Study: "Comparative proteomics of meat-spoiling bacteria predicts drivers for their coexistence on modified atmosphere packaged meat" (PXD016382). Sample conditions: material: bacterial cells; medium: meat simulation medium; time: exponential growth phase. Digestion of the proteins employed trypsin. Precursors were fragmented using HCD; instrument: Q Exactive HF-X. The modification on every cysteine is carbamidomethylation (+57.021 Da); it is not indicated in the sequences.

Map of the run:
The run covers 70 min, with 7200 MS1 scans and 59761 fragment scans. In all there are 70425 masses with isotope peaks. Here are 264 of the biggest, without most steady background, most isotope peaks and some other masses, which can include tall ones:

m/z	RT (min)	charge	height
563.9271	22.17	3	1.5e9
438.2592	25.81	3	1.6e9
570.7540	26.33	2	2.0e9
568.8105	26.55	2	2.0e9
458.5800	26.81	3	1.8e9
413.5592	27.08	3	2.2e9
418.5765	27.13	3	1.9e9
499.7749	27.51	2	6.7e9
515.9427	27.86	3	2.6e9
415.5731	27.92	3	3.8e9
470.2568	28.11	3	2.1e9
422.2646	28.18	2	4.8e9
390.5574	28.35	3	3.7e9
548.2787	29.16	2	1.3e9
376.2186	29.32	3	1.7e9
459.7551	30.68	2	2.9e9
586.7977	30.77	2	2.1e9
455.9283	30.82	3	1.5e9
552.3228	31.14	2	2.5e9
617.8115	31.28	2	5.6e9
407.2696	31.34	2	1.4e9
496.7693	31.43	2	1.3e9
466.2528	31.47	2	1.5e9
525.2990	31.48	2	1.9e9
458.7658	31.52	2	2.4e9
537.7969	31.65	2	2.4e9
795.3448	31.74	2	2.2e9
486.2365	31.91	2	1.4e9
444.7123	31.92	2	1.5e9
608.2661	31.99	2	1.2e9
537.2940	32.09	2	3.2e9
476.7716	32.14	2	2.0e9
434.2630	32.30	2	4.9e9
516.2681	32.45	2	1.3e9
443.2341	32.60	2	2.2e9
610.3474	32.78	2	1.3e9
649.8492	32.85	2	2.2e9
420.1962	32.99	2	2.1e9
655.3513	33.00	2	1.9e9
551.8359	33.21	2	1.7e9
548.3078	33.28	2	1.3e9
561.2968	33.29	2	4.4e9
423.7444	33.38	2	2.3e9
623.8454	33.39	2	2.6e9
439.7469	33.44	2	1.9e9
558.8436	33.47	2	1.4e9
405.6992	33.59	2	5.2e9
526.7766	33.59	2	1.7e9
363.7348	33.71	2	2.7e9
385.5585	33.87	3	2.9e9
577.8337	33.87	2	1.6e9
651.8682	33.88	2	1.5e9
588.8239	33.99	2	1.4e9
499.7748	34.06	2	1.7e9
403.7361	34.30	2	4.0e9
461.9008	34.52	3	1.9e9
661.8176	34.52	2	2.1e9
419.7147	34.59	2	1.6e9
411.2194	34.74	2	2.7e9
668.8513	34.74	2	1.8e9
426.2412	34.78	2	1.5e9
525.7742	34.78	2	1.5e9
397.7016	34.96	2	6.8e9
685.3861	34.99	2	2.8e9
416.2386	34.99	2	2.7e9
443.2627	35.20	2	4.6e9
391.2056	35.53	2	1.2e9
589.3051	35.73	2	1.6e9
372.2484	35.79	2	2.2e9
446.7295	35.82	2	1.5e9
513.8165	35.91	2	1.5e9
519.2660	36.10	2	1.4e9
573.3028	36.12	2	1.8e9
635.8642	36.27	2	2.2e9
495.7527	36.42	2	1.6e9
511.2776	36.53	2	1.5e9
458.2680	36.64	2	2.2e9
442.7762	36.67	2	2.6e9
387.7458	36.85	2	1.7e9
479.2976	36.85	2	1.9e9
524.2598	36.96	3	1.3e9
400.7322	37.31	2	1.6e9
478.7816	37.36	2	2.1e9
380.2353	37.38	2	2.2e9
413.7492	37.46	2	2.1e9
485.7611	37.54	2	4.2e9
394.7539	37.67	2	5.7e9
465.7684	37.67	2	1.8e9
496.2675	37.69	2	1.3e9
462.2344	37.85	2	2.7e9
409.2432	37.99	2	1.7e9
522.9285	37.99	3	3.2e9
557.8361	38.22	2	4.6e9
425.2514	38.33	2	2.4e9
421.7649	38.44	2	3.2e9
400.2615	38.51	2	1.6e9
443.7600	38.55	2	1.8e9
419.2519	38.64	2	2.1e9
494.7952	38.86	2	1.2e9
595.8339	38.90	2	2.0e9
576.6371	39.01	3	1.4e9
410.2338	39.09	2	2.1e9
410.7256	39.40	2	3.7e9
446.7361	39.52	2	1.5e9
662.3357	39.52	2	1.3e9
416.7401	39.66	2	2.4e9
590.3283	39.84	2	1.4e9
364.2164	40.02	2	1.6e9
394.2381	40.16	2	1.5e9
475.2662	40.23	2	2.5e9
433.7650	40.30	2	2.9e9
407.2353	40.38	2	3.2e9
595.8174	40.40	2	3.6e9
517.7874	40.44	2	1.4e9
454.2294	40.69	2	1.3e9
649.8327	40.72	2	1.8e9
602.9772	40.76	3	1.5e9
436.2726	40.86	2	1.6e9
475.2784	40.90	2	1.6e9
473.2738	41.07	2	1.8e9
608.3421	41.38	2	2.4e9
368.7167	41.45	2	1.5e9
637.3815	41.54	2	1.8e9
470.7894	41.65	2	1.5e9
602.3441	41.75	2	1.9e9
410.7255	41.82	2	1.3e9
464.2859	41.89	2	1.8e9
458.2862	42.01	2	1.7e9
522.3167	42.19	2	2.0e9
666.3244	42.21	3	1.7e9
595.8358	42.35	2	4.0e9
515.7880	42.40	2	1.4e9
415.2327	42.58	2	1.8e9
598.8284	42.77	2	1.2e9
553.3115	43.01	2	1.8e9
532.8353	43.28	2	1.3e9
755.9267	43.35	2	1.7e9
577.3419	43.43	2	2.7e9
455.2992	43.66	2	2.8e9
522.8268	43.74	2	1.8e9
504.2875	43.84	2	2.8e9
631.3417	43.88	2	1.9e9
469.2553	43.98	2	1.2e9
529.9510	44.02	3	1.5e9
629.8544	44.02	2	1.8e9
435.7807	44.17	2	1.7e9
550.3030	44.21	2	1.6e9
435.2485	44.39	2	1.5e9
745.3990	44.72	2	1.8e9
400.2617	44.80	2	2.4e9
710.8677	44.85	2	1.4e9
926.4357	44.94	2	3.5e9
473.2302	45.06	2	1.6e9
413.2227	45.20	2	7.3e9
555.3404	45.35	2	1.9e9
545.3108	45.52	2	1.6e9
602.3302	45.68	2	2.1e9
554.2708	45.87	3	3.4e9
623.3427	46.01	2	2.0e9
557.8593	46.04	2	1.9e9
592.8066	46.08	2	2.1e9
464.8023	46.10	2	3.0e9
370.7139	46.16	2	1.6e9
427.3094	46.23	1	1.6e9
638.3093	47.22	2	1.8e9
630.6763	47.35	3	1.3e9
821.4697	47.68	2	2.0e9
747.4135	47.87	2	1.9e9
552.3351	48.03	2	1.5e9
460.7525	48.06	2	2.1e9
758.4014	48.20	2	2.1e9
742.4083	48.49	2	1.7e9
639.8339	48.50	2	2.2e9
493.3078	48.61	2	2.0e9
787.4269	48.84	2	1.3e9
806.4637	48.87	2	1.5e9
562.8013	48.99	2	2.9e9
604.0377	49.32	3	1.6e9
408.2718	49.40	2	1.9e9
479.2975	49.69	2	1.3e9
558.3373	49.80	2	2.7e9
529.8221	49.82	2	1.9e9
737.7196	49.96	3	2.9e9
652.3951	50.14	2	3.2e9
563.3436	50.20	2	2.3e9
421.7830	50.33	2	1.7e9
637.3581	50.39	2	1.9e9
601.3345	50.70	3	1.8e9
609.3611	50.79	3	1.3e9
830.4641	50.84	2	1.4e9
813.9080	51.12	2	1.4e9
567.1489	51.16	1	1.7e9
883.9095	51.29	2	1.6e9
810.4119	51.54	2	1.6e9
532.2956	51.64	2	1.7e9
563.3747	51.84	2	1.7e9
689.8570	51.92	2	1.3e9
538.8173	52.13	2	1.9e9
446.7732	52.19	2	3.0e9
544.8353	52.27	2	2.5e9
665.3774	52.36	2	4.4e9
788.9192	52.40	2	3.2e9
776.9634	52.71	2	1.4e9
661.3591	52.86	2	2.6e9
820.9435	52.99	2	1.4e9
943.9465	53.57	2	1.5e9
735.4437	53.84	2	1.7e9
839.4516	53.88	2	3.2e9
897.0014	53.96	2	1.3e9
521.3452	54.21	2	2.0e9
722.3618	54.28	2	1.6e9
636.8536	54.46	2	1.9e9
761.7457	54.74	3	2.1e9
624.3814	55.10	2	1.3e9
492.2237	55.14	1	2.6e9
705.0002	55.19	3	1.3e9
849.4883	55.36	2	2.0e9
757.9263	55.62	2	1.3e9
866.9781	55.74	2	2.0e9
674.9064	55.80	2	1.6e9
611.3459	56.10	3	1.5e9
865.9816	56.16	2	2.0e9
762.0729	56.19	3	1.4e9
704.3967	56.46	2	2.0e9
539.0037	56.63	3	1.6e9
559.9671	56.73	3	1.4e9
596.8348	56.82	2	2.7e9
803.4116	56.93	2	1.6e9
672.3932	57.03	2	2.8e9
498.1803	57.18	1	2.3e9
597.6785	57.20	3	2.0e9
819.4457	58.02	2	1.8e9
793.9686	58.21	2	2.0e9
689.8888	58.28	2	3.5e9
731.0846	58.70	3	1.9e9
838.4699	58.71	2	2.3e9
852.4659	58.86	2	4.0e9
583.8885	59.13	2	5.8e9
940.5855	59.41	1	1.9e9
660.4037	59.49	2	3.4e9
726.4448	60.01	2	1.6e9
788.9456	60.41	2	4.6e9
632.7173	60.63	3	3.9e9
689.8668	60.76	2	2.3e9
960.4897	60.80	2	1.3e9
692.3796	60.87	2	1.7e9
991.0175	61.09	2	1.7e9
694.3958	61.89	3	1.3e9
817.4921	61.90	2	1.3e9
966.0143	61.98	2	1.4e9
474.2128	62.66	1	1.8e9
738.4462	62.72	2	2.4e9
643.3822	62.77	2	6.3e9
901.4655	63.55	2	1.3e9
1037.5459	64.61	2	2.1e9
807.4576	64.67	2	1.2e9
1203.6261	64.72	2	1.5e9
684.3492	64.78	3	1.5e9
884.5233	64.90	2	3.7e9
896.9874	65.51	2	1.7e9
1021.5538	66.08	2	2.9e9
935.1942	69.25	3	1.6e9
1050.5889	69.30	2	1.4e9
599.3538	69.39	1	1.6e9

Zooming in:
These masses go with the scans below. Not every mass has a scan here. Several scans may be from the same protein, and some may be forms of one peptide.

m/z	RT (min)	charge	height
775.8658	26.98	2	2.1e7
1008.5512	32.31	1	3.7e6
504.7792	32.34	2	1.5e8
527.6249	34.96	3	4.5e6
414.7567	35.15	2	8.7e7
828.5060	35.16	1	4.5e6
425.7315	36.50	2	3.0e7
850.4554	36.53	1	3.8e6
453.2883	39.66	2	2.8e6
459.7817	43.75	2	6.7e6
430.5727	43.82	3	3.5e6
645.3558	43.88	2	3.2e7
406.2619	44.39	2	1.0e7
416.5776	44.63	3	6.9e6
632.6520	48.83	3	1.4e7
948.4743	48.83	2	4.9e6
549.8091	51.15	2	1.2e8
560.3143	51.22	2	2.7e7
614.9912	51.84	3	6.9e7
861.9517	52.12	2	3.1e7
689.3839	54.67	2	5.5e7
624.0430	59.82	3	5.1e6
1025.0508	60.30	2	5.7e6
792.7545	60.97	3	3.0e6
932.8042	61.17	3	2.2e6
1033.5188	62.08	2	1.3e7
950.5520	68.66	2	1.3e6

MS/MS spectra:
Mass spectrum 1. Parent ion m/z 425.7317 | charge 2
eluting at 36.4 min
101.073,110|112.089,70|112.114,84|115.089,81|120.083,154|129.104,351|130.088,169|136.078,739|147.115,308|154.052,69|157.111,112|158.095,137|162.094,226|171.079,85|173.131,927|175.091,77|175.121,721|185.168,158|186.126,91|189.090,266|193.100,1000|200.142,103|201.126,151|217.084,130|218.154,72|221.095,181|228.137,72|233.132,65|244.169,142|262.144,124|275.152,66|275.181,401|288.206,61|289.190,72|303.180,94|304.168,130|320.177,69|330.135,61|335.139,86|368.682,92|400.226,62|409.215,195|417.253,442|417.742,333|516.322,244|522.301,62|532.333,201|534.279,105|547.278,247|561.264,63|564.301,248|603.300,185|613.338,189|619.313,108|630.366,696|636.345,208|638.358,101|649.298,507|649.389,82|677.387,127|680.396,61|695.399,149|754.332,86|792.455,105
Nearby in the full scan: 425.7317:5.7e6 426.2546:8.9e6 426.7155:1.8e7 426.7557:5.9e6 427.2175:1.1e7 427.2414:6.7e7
Peptide candidates: {"GYNVLER": 0.99}
Peak labels:
* 112.089 = imm. R-NH3
* 136.078 = imm. Y
* 157.111 = y1-H2O+
* 158.095 = y1-NH3+
* 175.121 = y1+
* 193.100 = a2+
* 221.095 = b2+
* 304.168 = y2+
* 335.139 = b3+
* 400.226 = y3-NH3+
* 417.253 = y3+
* 516.322 = y4+
* 613.338 = y5-NH3+
* 630.366 = y5+

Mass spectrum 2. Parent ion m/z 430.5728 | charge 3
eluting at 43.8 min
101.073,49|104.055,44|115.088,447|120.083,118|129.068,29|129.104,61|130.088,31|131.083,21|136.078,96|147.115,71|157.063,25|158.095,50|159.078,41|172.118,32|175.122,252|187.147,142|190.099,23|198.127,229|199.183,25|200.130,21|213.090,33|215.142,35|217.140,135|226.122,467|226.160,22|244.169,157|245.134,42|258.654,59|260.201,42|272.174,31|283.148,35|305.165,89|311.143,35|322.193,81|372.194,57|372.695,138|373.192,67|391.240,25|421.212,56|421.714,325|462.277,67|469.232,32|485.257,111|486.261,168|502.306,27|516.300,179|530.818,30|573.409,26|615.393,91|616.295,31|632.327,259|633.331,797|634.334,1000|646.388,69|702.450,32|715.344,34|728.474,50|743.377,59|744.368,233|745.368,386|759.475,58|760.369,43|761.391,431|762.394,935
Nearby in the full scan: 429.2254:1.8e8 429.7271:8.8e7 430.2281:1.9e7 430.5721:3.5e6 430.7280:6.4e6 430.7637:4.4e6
Peptide candidates: {"DNIRDTIAFPK": 0.90}
Peak labels:
* 120.083 = imm. F
* 129.104 = y1-H2O+
* 130.088 = y1-NH3+
* 147.115 = y1+
* 226.160 = y2-H2O+
* 244.169 = y2+
* 391.240 = y3+
* 462.277 = y4+
* 530.818 = y9++
* 715.344 = b6+

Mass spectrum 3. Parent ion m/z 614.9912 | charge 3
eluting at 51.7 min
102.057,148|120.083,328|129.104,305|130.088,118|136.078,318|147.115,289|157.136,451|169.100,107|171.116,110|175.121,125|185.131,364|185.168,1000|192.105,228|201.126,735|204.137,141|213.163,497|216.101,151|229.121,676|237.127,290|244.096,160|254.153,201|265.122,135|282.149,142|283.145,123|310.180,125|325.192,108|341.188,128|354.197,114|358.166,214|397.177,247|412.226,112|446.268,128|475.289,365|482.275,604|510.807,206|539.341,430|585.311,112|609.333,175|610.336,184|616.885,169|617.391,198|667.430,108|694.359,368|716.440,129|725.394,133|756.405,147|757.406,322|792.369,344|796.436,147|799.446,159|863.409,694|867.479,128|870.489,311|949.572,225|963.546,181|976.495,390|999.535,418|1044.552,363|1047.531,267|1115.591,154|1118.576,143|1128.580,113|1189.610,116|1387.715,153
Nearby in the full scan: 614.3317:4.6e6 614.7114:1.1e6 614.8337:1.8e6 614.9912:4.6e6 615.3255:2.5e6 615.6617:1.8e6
Peptide candidates: none found

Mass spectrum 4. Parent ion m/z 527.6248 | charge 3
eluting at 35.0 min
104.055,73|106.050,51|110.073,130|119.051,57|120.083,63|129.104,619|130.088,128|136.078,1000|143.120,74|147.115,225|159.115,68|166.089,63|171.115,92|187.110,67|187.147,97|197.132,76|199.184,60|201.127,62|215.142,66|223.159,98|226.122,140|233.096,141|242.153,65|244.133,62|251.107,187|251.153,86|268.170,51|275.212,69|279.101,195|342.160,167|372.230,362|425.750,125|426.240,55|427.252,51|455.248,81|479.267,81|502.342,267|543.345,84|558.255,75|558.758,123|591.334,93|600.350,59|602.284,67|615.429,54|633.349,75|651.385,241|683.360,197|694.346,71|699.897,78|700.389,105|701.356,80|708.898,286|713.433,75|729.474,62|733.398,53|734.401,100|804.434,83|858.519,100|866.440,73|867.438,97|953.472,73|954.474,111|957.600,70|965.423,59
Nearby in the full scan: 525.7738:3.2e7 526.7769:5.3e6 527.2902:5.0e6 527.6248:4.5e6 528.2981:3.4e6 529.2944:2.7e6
Peptide candidates: no confident match

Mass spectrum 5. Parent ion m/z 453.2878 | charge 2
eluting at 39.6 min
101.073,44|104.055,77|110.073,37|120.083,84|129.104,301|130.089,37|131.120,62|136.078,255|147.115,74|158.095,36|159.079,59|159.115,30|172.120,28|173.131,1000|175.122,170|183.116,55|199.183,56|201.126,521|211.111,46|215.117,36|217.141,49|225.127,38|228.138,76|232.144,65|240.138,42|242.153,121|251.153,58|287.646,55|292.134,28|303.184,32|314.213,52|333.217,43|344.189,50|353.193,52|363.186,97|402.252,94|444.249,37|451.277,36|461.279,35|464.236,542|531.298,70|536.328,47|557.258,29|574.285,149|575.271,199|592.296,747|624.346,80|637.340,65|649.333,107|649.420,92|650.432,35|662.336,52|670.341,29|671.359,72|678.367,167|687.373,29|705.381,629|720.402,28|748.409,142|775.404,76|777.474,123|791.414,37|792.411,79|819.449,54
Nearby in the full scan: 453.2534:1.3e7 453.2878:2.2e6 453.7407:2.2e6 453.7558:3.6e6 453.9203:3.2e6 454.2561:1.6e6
Peptide candidates: {"KQLFTLR": 0.90}
Peak labels:
* 120.083 = imm. F
* 158.095 = y1-NH3+
* 175.122 = y1+
* 240.138 = b2-NH3+
* 536.328 = y4+
* 777.474 = y6+

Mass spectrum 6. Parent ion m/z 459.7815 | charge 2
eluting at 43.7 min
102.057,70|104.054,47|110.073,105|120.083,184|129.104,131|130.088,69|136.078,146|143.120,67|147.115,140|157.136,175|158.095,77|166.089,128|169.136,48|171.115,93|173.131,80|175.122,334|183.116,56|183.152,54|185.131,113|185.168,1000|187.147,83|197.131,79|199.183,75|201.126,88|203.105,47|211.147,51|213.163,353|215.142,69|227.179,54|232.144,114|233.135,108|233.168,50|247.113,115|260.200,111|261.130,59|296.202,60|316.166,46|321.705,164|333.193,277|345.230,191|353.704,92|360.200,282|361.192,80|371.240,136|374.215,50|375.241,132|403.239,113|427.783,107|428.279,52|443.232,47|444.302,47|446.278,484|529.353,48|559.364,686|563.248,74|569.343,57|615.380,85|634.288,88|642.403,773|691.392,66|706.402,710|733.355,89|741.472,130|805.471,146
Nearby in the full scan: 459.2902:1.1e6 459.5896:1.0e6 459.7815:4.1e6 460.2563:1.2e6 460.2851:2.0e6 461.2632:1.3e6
Peptide candidates: {"IVM[+15.9949]LLTGR": 0.99}
Peak labels:
* 104.054 = imm. M
* 158.095 = y1-NH3+
* 175.122 = y1+
* 185.168 = a2+
* 187.147 = internal LT-CO
* 197.131 = internal LT-H2O
* 199.183 = internal LL-CO
* 213.163 = b2+
* 215.142 = internal LT
* 227.179 = internal LL
* 232.144 = y2+
* 233.135 = internal M[+15.9949]L-CO
* 247.113 = internal VM[+15.9949]
* 261.130 = internal M[+15.9949]L
* 296.202 = b3-CH4SO+
* 316.166 = y3-NH3+
* 321.705 = y6-CH4SO++
* 333.193 = y3+
* 353.704 = y6++
* 360.200 = b3+
* 371.240 = y7-CH4SO++
* 374.215 = internal M[+15.9949]LL
* 403.239 = y7++
* 427.783 = precursor-CH4SO++
* 446.278 = y4+
* 559.364 = y5+
* 642.403 = y6-CH4SO+
* 706.402 = y6+
* 741.472 = y7-CH4SO+
* 805.471 = y7+

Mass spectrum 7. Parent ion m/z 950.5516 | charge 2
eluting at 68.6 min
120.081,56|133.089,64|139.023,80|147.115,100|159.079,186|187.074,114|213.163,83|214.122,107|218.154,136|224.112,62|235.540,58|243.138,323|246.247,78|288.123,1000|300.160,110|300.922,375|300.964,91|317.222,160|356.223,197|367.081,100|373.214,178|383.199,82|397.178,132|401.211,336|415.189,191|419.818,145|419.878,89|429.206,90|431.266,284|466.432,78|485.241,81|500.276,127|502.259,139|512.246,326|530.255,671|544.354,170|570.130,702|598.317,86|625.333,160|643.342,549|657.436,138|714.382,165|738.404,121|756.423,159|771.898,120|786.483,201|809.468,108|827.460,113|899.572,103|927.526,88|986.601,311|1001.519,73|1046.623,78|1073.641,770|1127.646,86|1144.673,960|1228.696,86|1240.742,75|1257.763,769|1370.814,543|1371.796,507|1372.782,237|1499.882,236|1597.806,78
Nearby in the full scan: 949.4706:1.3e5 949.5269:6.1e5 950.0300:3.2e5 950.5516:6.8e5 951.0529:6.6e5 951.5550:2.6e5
Peptide candidates: {"TGEIEILASSIEILNVAK": 0.99}
Peak labels:
* 147.115 = y1+
* 159.079 = b2+
* 187.074 = internal GE
* 214.122 = internal NV
* 218.154 = y2+
* 243.138 = internal EI
* 288.123 = b3+
* 300.160 = internal GEI
* 317.222 = y3+
* 356.223 = internal IEI
* 373.214 = a4+
* 383.199 = b4-H2O+
* 401.211 = b4+
* 429.206 = internal GEIE
* 431.266 = y4+
* 502.259 = a5+
* 512.246 = b5-H2O+
* 530.255 = b5+
* 544.354 = y5+
* 625.333 = b6-H2O+
* 643.342 = b6+
* 657.436 = y6+
* 738.404 = b7-H2O+
* 756.423 = b7+
* 786.483 = y7+
* 827.460 = b8+
* 899.572 = y8+
* 986.601 = y9+
* 1001.519 = b10+
* 1073.641 = y10+
* 1127.646 = y11-NH3+
* 1144.673 = y11+
* 1240.742 = y12-NH3+
* 1257.763 = y12+
* 1499.882 = y14+

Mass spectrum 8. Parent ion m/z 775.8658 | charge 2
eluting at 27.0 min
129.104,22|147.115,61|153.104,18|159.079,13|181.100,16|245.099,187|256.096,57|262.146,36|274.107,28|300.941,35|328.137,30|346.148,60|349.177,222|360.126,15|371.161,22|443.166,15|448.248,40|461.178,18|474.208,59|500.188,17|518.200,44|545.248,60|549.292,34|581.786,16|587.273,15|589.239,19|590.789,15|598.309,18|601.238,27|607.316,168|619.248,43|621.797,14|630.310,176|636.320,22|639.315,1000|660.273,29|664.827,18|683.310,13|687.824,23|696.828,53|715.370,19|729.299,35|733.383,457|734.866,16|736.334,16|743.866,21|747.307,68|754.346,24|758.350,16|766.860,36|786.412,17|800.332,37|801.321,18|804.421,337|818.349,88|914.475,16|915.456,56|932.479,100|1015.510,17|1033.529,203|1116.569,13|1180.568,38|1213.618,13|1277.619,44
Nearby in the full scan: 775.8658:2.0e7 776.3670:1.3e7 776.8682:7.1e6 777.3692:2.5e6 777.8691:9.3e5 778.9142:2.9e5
Peptide candidates: {"ASDPM[+15.9949]TQAPSTVSDK": 0.99}
Peak labels:
* 129.104 = y1-H2O+
* 147.115 = y1+
* 159.079 = b2+
* 245.099 = internal PM[+15.9949]
* 256.096 = b3-H2O+
* 262.146 = y2+
* 274.107 = b3+
* 328.137 = internal PM[+15.9949]T-H2O
* 346.148 = internal PM[+15.9949]T
* 349.177 = y3+
* 360.126 = internal DPM[+15.9949]
* 371.161 = b4+
* 448.248 = y4+
* 461.178 = internal DPM[+15.9949]T
* 474.208 = internal PM[+15.9949]TQ
* 500.188 = b5-H2O+
* 518.200 = b5+
* 545.248 = internal PM[+15.9949]TQA
* 549.292 = y5+
* 581.786 = y11-H2O++
* 587.273 = internal PSTVSD
* 590.789 = y11++
* 601.238 = b6-H2O+
* 607.316 = y12-CH4SO++
* 619.248 = b6+
* 630.310 = y12-H2O++
* 639.315 = y12++
* 664.827 = y13-CH4SO++
* 683.310 = b7-CH4SO+
* 687.824 = y13-H2O++
* 696.828 = y13++
* 715.370 = y7-H2O+
* 729.299 = b7-H2O+
* 733.383 = y7+
* 743.866 = precursor-CH4SO++
* 747.307 = b7+
* 754.346 = b8-CH4SO+
* 766.860 = precursor-H2O++
* 786.412 = y8-H2O+
* 800.332 = b8-H2O+
* 801.321 = b8-NH3+
* 804.421 = y8+
* 818.349 = b8+
* 914.475 = y9-H2O+
* 915.456 = y9-NH3+
* 932.479 = y9+
* 1015.510 = y10-H2O+
* 1033.529 = y10+
* 1116.569 = y11-CH4SO+
* 1180.568 = y11+
* 1213.618 = y12-CH4SO+
* 1277.619 = y12+

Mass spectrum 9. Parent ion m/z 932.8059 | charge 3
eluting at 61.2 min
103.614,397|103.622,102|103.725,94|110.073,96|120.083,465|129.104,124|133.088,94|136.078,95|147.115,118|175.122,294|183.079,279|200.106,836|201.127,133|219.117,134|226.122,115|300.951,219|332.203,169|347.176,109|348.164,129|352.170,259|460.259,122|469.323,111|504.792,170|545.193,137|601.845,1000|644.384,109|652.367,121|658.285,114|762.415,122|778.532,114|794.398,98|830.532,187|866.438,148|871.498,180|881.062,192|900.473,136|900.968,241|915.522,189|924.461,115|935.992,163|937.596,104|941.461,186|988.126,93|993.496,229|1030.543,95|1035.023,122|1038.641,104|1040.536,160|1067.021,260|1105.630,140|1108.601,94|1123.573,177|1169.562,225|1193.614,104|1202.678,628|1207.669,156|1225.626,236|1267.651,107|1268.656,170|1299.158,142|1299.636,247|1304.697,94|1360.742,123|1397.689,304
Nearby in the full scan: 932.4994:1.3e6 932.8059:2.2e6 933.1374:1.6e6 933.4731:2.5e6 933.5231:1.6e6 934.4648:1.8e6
Peptide candidates: {"AQFGFLM[+15.9949]DAFEYGTPPHGGIALGLDR": 0.90}
Peak labels:
* 110.073 = imm. H
* 120.083 = imm. F
* 136.078 = imm. Y
* 175.122 = y1+
* 183.079 = b2-NH3+
* 200.106 = b2+
* 219.117 = internal AF
* 347.176 = b3+
* 348.164 = internal AFE
* 352.170 = internal FGF
* 460.259 = y4+
* 504.792 = y10++
* 601.845 = y12++
* 644.384 = y6+
* 652.367 = y13++
* 762.415 = y15++
* 866.438 = y24+++
* 900.473 = y17++
* 900.968 = y17++ isotope
* 935.992 = y18++
* 993.496 = y19++
* 1035.023 = y20-CH4SO++
* 1067.021 = y20++
* 1105.630 = y11+
* 1123.573 = y21++
* 1193.614 = y23-CH4SO++
* 1202.678 = y12+
* 1225.626 = y23++
* 1299.158 = y24++
* 1360.742 = y14+

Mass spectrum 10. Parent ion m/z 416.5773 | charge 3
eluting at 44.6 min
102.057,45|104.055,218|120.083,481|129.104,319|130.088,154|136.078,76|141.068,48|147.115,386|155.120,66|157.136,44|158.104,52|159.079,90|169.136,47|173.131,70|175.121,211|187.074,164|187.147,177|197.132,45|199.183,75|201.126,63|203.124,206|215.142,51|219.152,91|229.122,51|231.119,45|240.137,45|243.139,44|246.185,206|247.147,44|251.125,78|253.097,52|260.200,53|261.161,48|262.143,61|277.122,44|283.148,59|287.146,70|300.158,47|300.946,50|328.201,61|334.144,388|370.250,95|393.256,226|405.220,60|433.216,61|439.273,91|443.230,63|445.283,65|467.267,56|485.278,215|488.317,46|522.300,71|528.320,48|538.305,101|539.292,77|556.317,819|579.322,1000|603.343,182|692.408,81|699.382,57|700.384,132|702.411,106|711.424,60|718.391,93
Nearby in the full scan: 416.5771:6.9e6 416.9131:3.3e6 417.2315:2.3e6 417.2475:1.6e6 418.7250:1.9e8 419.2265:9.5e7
Peptide candidates: {"KQIDALGEFVK": 0.99}
Peak labels:
* 102.057 = imm. E
* 120.083 = imm. F
* 129.104 = y1-H2O+
* 130.088 = y1-NH3+
* 147.115 = y1+
* 159.079 = internal DA-CO
* 187.074 = internal DA
* 197.132 = y3++
* 201.126 = internal ID-CO
* 219.152 = internal FV-CO
* 229.122 = internal ID
* 240.137 = b2-NH3+
* 246.185 = y2+
* 247.147 = internal FV
* 277.122 = internal EF
* 300.158 = internal IDA
* 334.144 = internal GEF
* 370.250 = b3+
* 393.256 = y3+
* 433.216 = internal GEFV
* 467.267 = b4-H2O+
* 485.278 = b4+
* 522.300 = y4+
* 528.320 = a5+
* 538.305 = b5-H2O+
* 539.292 = b5-NH3+
* 556.317 = b5+
* 579.322 = y5+
* 692.408 = y6+

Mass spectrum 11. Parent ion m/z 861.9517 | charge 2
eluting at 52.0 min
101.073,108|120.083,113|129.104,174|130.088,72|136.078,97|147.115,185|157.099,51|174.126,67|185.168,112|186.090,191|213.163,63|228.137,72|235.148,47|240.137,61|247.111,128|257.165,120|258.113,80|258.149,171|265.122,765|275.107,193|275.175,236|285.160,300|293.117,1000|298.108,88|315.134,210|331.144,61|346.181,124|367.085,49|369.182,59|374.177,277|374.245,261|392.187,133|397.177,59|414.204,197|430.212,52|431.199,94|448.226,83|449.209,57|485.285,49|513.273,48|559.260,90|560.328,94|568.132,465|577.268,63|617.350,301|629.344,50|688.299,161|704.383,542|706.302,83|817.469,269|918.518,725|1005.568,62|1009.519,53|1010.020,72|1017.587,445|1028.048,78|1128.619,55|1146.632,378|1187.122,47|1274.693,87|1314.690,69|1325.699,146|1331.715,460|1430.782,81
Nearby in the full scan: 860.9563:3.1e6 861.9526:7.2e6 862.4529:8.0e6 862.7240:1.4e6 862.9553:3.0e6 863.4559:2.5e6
Peptide candidates: {"EYVGQEVTLSGWVQK": 0.99}
Peak labels:
* 101.073 = imm. Q
* 129.104 = y1-H2O+
* 130.088 = y1-NH3+
* 136.078 = imm. Y
* 147.115 = y1+
* 157.099 = internal VG
* 186.090 = internal GQ
* 228.137 = internal VQ
* 257.165 = y2-H2O+
* 258.113 = internal QE
* 258.149 = y2-NH3+
* 265.122 = a2+
* 275.107 = b2-H2O+
* 275.175 = y2+
* 285.160 = internal VGQ
* 293.117 = b2+
* 315.134 = internal GQE
* 331.144 = internal SGW
* 374.177 = b3-H2O+
* 374.245 = y3+
* 392.187 = b3+
* 414.204 = internal VGQE
* 430.212 = internal SGWV
* 431.199 = b4-H2O+
* 448.226 = internal YVGQ
* 449.209 = b4+
* 559.260 = b5-H2O+
* 560.328 = y4+
* 577.268 = b5+
* 617.350 = y5+
* 688.299 = b6-H2O+
* 704.383 = y6+
* 817.469 = y7+
* 918.518 = y8+
* 1017.587 = y9+
* 1128.619 = y10-H2O+
* 1146.632 = y10+
* 1274.693 = y11+
* 1314.690 = y12-NH3+
* 1331.715 = y12+
* 1430.782 = y13+

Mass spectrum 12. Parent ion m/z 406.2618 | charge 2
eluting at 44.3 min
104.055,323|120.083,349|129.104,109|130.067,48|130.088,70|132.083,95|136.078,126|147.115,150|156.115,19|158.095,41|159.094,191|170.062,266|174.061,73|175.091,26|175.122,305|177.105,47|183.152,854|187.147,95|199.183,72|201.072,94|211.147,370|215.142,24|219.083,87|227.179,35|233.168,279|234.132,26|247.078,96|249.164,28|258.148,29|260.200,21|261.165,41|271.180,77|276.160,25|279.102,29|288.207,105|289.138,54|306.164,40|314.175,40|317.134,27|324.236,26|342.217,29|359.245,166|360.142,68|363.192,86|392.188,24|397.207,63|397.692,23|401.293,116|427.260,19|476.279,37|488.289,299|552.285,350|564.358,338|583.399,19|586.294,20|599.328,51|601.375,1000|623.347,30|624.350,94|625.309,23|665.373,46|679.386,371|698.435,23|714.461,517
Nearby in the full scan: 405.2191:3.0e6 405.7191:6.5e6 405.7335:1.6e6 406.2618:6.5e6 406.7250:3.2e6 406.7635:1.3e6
Peptide candidates: {"PLLEAIR": 0.99}
Peak labels:
* 158.095 = y1-NH3+
* 175.122 = y1+
* 183.152 = a2+
* 199.183 = internal LL-CO
* 211.147 = b2+
* 227.179 = internal LL
* 271.180 = y2-NH3+
* 288.207 = y2+
* 314.175 = internal LEA
* 324.236 = b3+
* 342.217 = y3-NH3+
* 359.245 = y3+
* 427.260 = internal LLEA
* 488.289 = y4+
* 601.375 = y5+
* 714.461 = y6+

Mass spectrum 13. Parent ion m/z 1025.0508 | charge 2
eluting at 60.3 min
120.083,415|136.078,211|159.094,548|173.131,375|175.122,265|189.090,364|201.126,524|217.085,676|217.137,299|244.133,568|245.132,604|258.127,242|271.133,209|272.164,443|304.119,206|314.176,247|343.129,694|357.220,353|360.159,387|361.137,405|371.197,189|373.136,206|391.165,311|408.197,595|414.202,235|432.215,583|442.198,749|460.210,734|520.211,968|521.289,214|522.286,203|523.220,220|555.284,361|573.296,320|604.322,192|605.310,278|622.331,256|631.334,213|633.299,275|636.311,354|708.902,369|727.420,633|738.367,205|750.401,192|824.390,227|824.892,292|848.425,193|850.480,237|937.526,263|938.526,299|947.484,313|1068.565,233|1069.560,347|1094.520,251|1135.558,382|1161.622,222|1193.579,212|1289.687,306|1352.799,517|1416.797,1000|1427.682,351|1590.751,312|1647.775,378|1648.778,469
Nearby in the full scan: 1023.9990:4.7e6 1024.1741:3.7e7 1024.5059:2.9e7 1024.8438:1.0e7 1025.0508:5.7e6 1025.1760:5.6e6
Peptide candidates: {"FDQEIPM[+15.9949]VELTQILQTK": 0.60, "anything else": 0.40}
Peak labels:
* 120.083 = imm. F
* 391.165 = b3+
* 520.211 = b4+
* 633.299 = b5+
* 708.902 = y12++
* 1352.799 = y12-CH4SO+
* 1416.797 = y12+

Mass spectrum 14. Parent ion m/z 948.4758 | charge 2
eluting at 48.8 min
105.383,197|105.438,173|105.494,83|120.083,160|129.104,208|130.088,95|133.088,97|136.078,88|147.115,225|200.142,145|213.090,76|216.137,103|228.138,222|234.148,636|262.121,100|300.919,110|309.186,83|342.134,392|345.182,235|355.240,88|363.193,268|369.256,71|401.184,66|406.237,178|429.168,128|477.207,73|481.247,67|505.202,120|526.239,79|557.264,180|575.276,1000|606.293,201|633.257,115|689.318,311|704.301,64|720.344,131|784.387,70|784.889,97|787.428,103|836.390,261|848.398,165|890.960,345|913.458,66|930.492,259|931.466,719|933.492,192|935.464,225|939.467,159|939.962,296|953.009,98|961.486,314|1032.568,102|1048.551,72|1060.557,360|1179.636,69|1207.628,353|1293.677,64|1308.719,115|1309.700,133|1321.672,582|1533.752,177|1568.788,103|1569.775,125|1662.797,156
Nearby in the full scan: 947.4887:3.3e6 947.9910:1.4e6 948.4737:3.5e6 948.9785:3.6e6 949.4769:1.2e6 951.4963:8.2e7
Peptide candidates: {"DREGYVQIVFNPDESK": 0.99}
Peak labels:
* 120.083 = imm. F
* 129.104 = y1-H2O+
* 130.088 = y1-NH3+
* 136.078 = imm. Y
* 147.115 = y1+
* 200.142 = internal VQ-CO
* 213.090 = internal PD
* 216.137 = y2-H2O+
* 228.138 = internal VQ
* 234.148 = y2+
* 262.121 = internal FN
* 342.134 = internal PDE
* 345.182 = y3-H2O+
* 363.193 = y3+
* 401.184 = b3+
* 429.168 = internal PDES
* 481.247 = b8++
* 557.264 = y5-H2O+
* 575.276 = y5+
* 689.318 = y6+
* 720.344 = b6+
* 836.390 = y7+
* 848.398 = b7+
* 890.960 = y15++
* 933.492 = a8+
* 935.464 = y8+
* 939.467 = precursor-H2O++
* 939.962 = precursor-NH3++
* 961.486 = b8+
* 1032.568 = a9+
* 1048.551 = y9+
* 1060.557 = b9+
* 1179.636 = a10+
* 1207.628 = b10+
* 1293.677 = a11+
* 1321.672 = b11+
* 1533.752 = b13+
* 1662.797 = b14+

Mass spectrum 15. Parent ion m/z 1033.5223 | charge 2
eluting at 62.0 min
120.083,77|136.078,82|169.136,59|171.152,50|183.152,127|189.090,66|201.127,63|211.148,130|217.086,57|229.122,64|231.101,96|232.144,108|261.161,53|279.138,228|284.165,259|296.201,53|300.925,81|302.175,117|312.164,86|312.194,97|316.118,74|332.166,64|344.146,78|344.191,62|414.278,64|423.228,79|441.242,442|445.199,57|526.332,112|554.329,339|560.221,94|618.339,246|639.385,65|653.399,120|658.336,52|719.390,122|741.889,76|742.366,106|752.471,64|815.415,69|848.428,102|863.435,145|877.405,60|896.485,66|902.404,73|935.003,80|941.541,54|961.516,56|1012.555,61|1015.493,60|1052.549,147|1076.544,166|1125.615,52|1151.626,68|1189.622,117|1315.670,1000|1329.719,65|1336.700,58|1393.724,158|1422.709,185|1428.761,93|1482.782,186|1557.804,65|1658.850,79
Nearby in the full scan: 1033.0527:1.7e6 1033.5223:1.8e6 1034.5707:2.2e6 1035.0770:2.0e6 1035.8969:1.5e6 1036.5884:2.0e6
Peptide candidates: {"DTLDDLGFIDIETPM[+15.9949]LNK": 0.99}
Peak labels:
* 120.083 = imm. F
* 189.090 = a2+
* 217.086 = b2+
* 261.161 = y2+
* 302.175 = a3+
* 312.164 = b3-H2O+
* 445.199 = b4+
* 560.221 = b5+
* 618.339 = y5+
* 719.390 = y6+
* 848.428 = y7+
* 877.405 = b8+
* 961.516 = y8+
* 1076.544 = y9+
* 1189.622 = y10+
* 1329.719 = y12-CH4SO+
* 1336.700 = y11+
* 1393.724 = y12+

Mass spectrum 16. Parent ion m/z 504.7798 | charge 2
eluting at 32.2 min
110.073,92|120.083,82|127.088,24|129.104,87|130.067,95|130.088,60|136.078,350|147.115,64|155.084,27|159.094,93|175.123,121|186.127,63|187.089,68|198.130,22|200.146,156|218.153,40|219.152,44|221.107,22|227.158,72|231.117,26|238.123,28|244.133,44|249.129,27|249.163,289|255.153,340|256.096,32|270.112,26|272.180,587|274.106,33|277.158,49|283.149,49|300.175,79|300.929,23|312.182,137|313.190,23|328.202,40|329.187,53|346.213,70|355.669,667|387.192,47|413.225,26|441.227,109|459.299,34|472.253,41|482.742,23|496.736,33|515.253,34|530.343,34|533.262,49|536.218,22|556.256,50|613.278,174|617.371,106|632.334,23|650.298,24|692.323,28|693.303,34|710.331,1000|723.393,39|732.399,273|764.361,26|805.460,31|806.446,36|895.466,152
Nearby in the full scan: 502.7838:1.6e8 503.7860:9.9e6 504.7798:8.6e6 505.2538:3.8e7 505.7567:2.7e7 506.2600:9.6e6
Peptide candidates: {"IYDSAIQAK": 0.99}
Peak labels:
* 129.104 = y1-H2O+
* 130.088 = y1-NH3+
* 136.078 = imm. Y
* 147.115 = y1+
* 218.153 = y2+
* 249.163 = a2+
* 256.096 = internal DSA-H2O
* 274.106 = internal DSA
* 277.158 = b2+
* 313.190 = internal AIQ
* 328.202 = y3-H2O+
* 329.187 = y3-NH3+
* 346.213 = y3+
* 387.192 = internal DSAI
* 459.299 = y4+
* 530.343 = y5+
* 617.371 = y6+
* 732.399 = y7+
* 895.466 = y8+

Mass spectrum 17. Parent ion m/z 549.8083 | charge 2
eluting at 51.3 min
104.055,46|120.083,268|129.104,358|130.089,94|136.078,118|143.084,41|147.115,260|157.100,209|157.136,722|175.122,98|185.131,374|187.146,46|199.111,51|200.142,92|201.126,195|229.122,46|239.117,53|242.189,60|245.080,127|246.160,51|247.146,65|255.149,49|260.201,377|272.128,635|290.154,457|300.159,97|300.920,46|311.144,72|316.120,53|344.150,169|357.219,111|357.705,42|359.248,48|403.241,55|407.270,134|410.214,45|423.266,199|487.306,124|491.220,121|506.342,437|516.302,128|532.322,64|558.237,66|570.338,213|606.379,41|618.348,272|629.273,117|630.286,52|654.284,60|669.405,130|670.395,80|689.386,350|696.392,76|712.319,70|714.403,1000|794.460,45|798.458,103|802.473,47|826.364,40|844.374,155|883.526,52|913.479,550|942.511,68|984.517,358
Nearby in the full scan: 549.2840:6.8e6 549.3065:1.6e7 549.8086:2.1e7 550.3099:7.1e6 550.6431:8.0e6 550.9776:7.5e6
Peptide candidates: {"LADEVFYLK picked at isotope +1": 0.90}
Peak labels:
* 120.083 = imm. F
* 129.104 = y1-H2O+
* 130.089 = y1-NH3+
* 136.078 = imm. Y
* 147.115 = y1+
* 157.136 = a2+
* 185.131 = b2+
* 242.189 = y2-H2O+
* 260.201 = y2+
* 300.159 = b3+
* 316.120 = internal ADE
* 344.150 = internal DEV
* 410.214 = internal VFY
* 423.266 = y3+
* 491.220 = internal DEVF
* 570.338 = y4+
* 669.405 = y5+
* 798.458 = y6+
* 913.479 = y7+
* 984.517 = y8+
Apparently also in the isolation window: GVDIPTPFPR, 2+, precursor 549.80. Ions: b2+ 157.100, y1+ 175.122, b3+ 272.128, y4+ 516.302, y6+ 714.403, y8+ 942.511

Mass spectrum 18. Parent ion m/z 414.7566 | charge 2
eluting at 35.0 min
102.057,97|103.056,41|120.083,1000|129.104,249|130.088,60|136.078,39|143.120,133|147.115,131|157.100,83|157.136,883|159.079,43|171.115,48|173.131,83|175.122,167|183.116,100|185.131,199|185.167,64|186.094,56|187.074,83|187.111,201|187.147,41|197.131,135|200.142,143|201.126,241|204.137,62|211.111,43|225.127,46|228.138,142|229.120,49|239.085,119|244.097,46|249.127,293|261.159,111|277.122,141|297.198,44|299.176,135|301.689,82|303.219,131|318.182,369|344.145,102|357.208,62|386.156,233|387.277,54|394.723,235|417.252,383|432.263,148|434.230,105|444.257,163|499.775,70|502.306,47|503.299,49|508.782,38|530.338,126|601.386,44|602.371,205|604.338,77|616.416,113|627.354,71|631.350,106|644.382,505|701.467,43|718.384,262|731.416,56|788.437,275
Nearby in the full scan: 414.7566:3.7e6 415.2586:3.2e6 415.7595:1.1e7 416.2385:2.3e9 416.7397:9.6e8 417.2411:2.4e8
Peptide candidates: {"AINIVGGGK": 0.99}
Peak labels:
* 129.104 = y1-H2O+
* 130.088 = y1-NH3+
* 147.115 = y1+
* 157.136 = a2+
* 185.131 = b2+
* 187.111 = y2-NH3+
* 204.137 = y2+
* 261.159 = y3+
* 299.176 = b3+
* 318.182 = y4+
* 417.252 = y5+
* 530.338 = y6+
* 627.354 = y7-NH3+
* 644.382 = y7+

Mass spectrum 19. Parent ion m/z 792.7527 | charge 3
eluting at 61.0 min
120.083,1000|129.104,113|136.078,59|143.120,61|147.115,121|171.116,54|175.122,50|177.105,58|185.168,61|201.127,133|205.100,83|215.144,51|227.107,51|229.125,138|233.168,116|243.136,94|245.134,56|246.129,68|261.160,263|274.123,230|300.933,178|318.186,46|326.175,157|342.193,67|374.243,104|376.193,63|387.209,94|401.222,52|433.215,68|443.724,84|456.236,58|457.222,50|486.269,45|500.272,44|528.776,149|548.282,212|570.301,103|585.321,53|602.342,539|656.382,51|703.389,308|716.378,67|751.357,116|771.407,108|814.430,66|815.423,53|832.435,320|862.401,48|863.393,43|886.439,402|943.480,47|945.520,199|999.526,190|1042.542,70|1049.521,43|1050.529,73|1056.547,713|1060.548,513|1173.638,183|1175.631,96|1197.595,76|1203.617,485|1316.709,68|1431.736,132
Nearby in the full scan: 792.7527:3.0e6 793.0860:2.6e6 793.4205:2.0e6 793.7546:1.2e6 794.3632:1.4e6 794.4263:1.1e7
Peptide candidates: {"AVRDTLDDLGFIDIETPMLNK": 0.99}
Peak labels:
* 120.083 = imm. F
* 129.104 = y1-H2O+
* 143.120 = a2+
* 147.115 = y1+
* 171.116 = b2+
* 177.105 = internal GF-CO
* 205.100 = internal GF
* 215.144 = internal TL
* 243.136 = internal IE
* 245.134 = internal ML
* 261.160 = y2+
* 318.186 = internal LGF
* 374.243 = y3+
* 376.193 = internal FID
* 433.215 = internal DLGF
* 443.724 = b8++
* 456.236 = internal PMLN
* 528.776 = b10++
* 585.321 = y5-NH3+
* 602.342 = y5+
* 656.382 = b6+
* 703.389 = y6+
* 771.407 = b7+
* 814.430 = y7-H2O+
* 832.435 = y7+
* 886.439 = b8+
* 945.520 = y8+
* 999.526 = b9+
* 1042.542 = y9-H2O+
* 1056.547 = b10+
* 1060.548 = y9+
* 1173.638 = y10+
* 1203.617 = b11+
* 1316.709 = b12+
* 1431.736 = b13+

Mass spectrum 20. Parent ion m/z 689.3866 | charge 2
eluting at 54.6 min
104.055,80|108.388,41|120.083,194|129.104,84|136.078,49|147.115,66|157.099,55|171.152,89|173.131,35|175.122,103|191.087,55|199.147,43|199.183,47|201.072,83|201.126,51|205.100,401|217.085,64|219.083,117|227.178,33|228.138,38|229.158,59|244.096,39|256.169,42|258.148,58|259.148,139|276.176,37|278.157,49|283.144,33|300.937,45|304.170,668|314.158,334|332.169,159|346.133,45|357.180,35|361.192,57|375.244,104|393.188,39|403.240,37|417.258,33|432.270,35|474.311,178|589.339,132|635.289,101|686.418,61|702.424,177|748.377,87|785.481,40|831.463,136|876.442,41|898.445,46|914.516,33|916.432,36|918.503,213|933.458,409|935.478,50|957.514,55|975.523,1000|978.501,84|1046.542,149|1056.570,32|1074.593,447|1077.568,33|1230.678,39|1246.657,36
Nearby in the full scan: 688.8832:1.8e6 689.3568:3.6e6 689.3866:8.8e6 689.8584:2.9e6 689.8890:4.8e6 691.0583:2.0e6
Peptide candidates: {"FGVVGSEIDSVIR": 0.90}
Peak labels:
* 120.083 = imm. F
* 129.104 = internal GV-CO
* 157.099 = internal GV
* 171.152 = internal VV-CO
* 175.122 = y1+
* 199.147 = internal VV
* 205.100 = b2+
* 217.085 = internal SE
* 256.169 = internal GVV
* 276.176 = a3+
* 304.170 = b3+
* 375.244 = a4+
* 403.240 = b4+
* 474.311 = y4+
* 589.339 = y5+
* 702.424 = y6+
* 831.463 = y7+
* 918.503 = y8+
* 957.514 = y9-H2O+
* 975.523 = y9+
* 1074.593 = y10+
* 1230.678 = y12+
Apparently also in the isolation window: MSLLGQLNQDMK, 2+, precursor 689.36. Ions: y1+ 147.115, b2+ 219.083, y2+ 278.157, b3+ 332.169, y3+ 393.188, y5+ 635.289, y6+ 748.377, y7+ 876.442, y8+ 933.458, y9+ 1046.542, y11+ 1246.657

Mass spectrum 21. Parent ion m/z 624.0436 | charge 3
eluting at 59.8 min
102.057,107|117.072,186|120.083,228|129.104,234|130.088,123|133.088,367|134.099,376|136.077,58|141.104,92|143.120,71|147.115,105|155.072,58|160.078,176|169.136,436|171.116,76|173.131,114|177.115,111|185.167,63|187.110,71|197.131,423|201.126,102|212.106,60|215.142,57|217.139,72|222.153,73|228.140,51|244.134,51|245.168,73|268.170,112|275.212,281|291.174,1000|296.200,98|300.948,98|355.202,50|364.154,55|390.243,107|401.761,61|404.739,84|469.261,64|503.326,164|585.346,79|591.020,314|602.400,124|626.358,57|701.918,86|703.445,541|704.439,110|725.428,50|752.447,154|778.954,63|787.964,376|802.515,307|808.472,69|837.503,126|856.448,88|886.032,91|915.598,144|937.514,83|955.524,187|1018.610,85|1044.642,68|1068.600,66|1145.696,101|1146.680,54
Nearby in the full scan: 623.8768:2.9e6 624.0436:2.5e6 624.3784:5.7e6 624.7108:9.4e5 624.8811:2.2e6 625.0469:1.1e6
Peptide candidates: {"VPVATGSLTELVTVLDKK": 0.99}
Peak labels:
* 102.057 = imm. E
* 129.104 = y1-H2O+
* 130.088 = y1-NH3+
* 143.120 = internal VA-CO
* 147.115 = y1+
* 169.136 = a2+
* 171.116 = internal VA
* 173.131 = internal SL-CO
* 187.110 = y3-NH3++
* 197.131 = b2+
* 201.126 = internal SL
* 215.142 = internal LT
* 244.134 = internal DK
* 268.170 = internal PVA
* 275.212 = y2+
* 296.200 = b3+
* 390.243 = y3+
* 401.761 = y7++
* 503.326 = y4+
* 591.020 = y17+++
* 602.400 = y5+
* 701.918 = y13++
* 703.445 = y6+
* 725.428 = b8+
* 752.447 = y14++
* 778.954 = y15-H2O++
* 787.964 = y15++
* 802.515 = y7+
* 808.472 = b9-H2O+
* 837.503 = y16++
* 886.032 = y17++
* 915.598 = y8+
* 937.514 = b10-H2O+
* 955.524 = b10+
* 1044.642 = y9+
* 1068.600 = b11+
* 1145.696 = y10+

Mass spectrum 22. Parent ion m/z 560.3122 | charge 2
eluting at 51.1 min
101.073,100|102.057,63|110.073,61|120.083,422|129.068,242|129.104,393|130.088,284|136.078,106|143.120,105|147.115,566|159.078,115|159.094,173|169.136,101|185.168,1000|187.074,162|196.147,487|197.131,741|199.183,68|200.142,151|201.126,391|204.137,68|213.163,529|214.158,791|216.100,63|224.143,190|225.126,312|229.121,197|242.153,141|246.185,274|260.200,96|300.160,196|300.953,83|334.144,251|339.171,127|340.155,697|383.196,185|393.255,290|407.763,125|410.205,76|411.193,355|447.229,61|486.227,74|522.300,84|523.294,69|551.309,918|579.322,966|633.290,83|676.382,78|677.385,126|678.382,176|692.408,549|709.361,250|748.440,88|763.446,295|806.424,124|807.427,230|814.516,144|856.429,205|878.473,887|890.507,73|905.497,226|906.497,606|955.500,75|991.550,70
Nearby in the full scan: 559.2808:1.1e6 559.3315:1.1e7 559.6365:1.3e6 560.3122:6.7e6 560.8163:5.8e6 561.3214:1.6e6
Relative to scan 10, this peptide measures about 128.10 Da lighter. The peaks in common include that scan's y1+, y2+, y3+, y4+, y5+ and y6+. Moved by the same mass: that scan's b3+ to 242.153 (b2+ here).
Peptide candidates: {"QIDALGEFVK": 0.99}
Peak labels:
* 101.073 = a1+
* 102.057 = imm. E
* 120.083 = imm. F
* 129.104 = y1-H2O+
* 130.088 = y1-NH3+
* 147.115 = y1+
* 159.078 = internal DA-CO
* 187.074 = internal DA
* 201.126 = internal ID-CO
* 214.158 = a2+
* 224.143 = b2-H2O+
* 225.126 = b2-NH3+
* 229.121 = internal ID
* 242.153 = b2+
* 246.185 = y2+
* 300.160 = internal IDA
* 334.144 = internal GEF
* 339.171 = b3-H2O+
* 340.155 = b3-NH3+
* 393.255 = y3+
* 410.205 = b4-H2O+
* 411.193 = b4-NH3+
* 447.229 = internal LGEF
* 522.300 = y4+
* 523.294 = b5-H2O+
* 551.309 = precursor-H2O++
* 579.322 = y5+
* 692.408 = y6+
* 709.361 = b7-H2O+
* 763.446 = y7+
* 856.429 = b8-H2O+
* 878.473 = y8+
* 955.500 = b9-H2O+

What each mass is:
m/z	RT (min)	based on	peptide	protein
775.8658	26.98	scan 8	ASDPM[+15.9949]TQAPSTVSDK	aspS
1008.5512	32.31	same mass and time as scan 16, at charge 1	IYDSAIQAK	aspS
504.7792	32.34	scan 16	IYDSAIQAK	aspS
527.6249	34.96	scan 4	unknown	-
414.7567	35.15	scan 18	AINIVGGGK	aspS
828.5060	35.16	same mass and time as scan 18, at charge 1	AINIVGGGK	aspS
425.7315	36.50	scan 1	GYNVLER	YdhG-like domain-containing protein (A0A291BZT9)
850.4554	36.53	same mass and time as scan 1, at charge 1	GYNVLER	YdhG-like domain-containing protein (A0A291BZT9)
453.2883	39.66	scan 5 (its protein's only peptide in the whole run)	KQLFTLR	Uncharacterized protein (A0A2X0QX49) (rests on one peptide)
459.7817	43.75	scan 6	IVM[+15.9949]LLTGR	aspS
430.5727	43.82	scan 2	DNIRDTIAFPK	aspS
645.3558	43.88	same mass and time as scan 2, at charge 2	DNIRDTIAFPK	aspS
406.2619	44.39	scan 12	PLLEAIR	YdhG-like domain-containing protein (A0A291BZT9)
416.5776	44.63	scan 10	KQIDALGEFVK	aspS
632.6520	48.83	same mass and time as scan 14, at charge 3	DREGYVQIVFNPDESK	aspS
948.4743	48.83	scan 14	DREGYVQIVFNPDESK	aspS
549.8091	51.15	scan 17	LADEVFYLK picked at isotope +1	GNAT family N-acetyltransferase (A0A1D2L1U7)
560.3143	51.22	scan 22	QIDALGEFVK	aspS
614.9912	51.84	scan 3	unknown	-
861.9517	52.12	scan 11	EYVGQEVTLSGWVQK	aspS
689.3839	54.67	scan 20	FGVVGSEIDSVIR	YdhG-like domain-containing protein (A0A291BZT9)
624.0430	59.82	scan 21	VPVATGSLTELVTVLDKK	gap
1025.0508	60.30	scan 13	FDQEIPM[+15.9949]VELTQILQTK (uncertain)	YdhG-like domain-containing protein (A0A291BZT9), if the peptide is right
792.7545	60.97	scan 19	AVRDTLDDLGFIDIETPMLNK	aspS
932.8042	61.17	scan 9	AQFGFLM[+15.9949]DAFEYGTPPHGGIALGLDR	aspS
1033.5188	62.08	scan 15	DTLDDLGFIDIETPM[+15.9949]LNK	aspS
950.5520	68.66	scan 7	TGEIEILASSIEILNVAK	aspS

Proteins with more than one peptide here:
- Scans 1, 12 and 20: 3 peptides of YdhG-like domain-containing protein (CNY62_10255, A0A291BZT9). These scans cover residues 25-31, 70-82 and 89-95 of its 129 residues. Scan 13 may belong here too.
- Scans 2, 6, 7, 8, 9, 10, 11, 14, 15, 16, 18, 19 and 22: 13 peptides of Aspartate--tRNA ligase (aspS, A0A1D2K775). These scans cover residues 14-28, 42-57, 92-109, 152-172, 325-333, 338-348, 492-500, 514-558 and 562-576 of its 590 residues.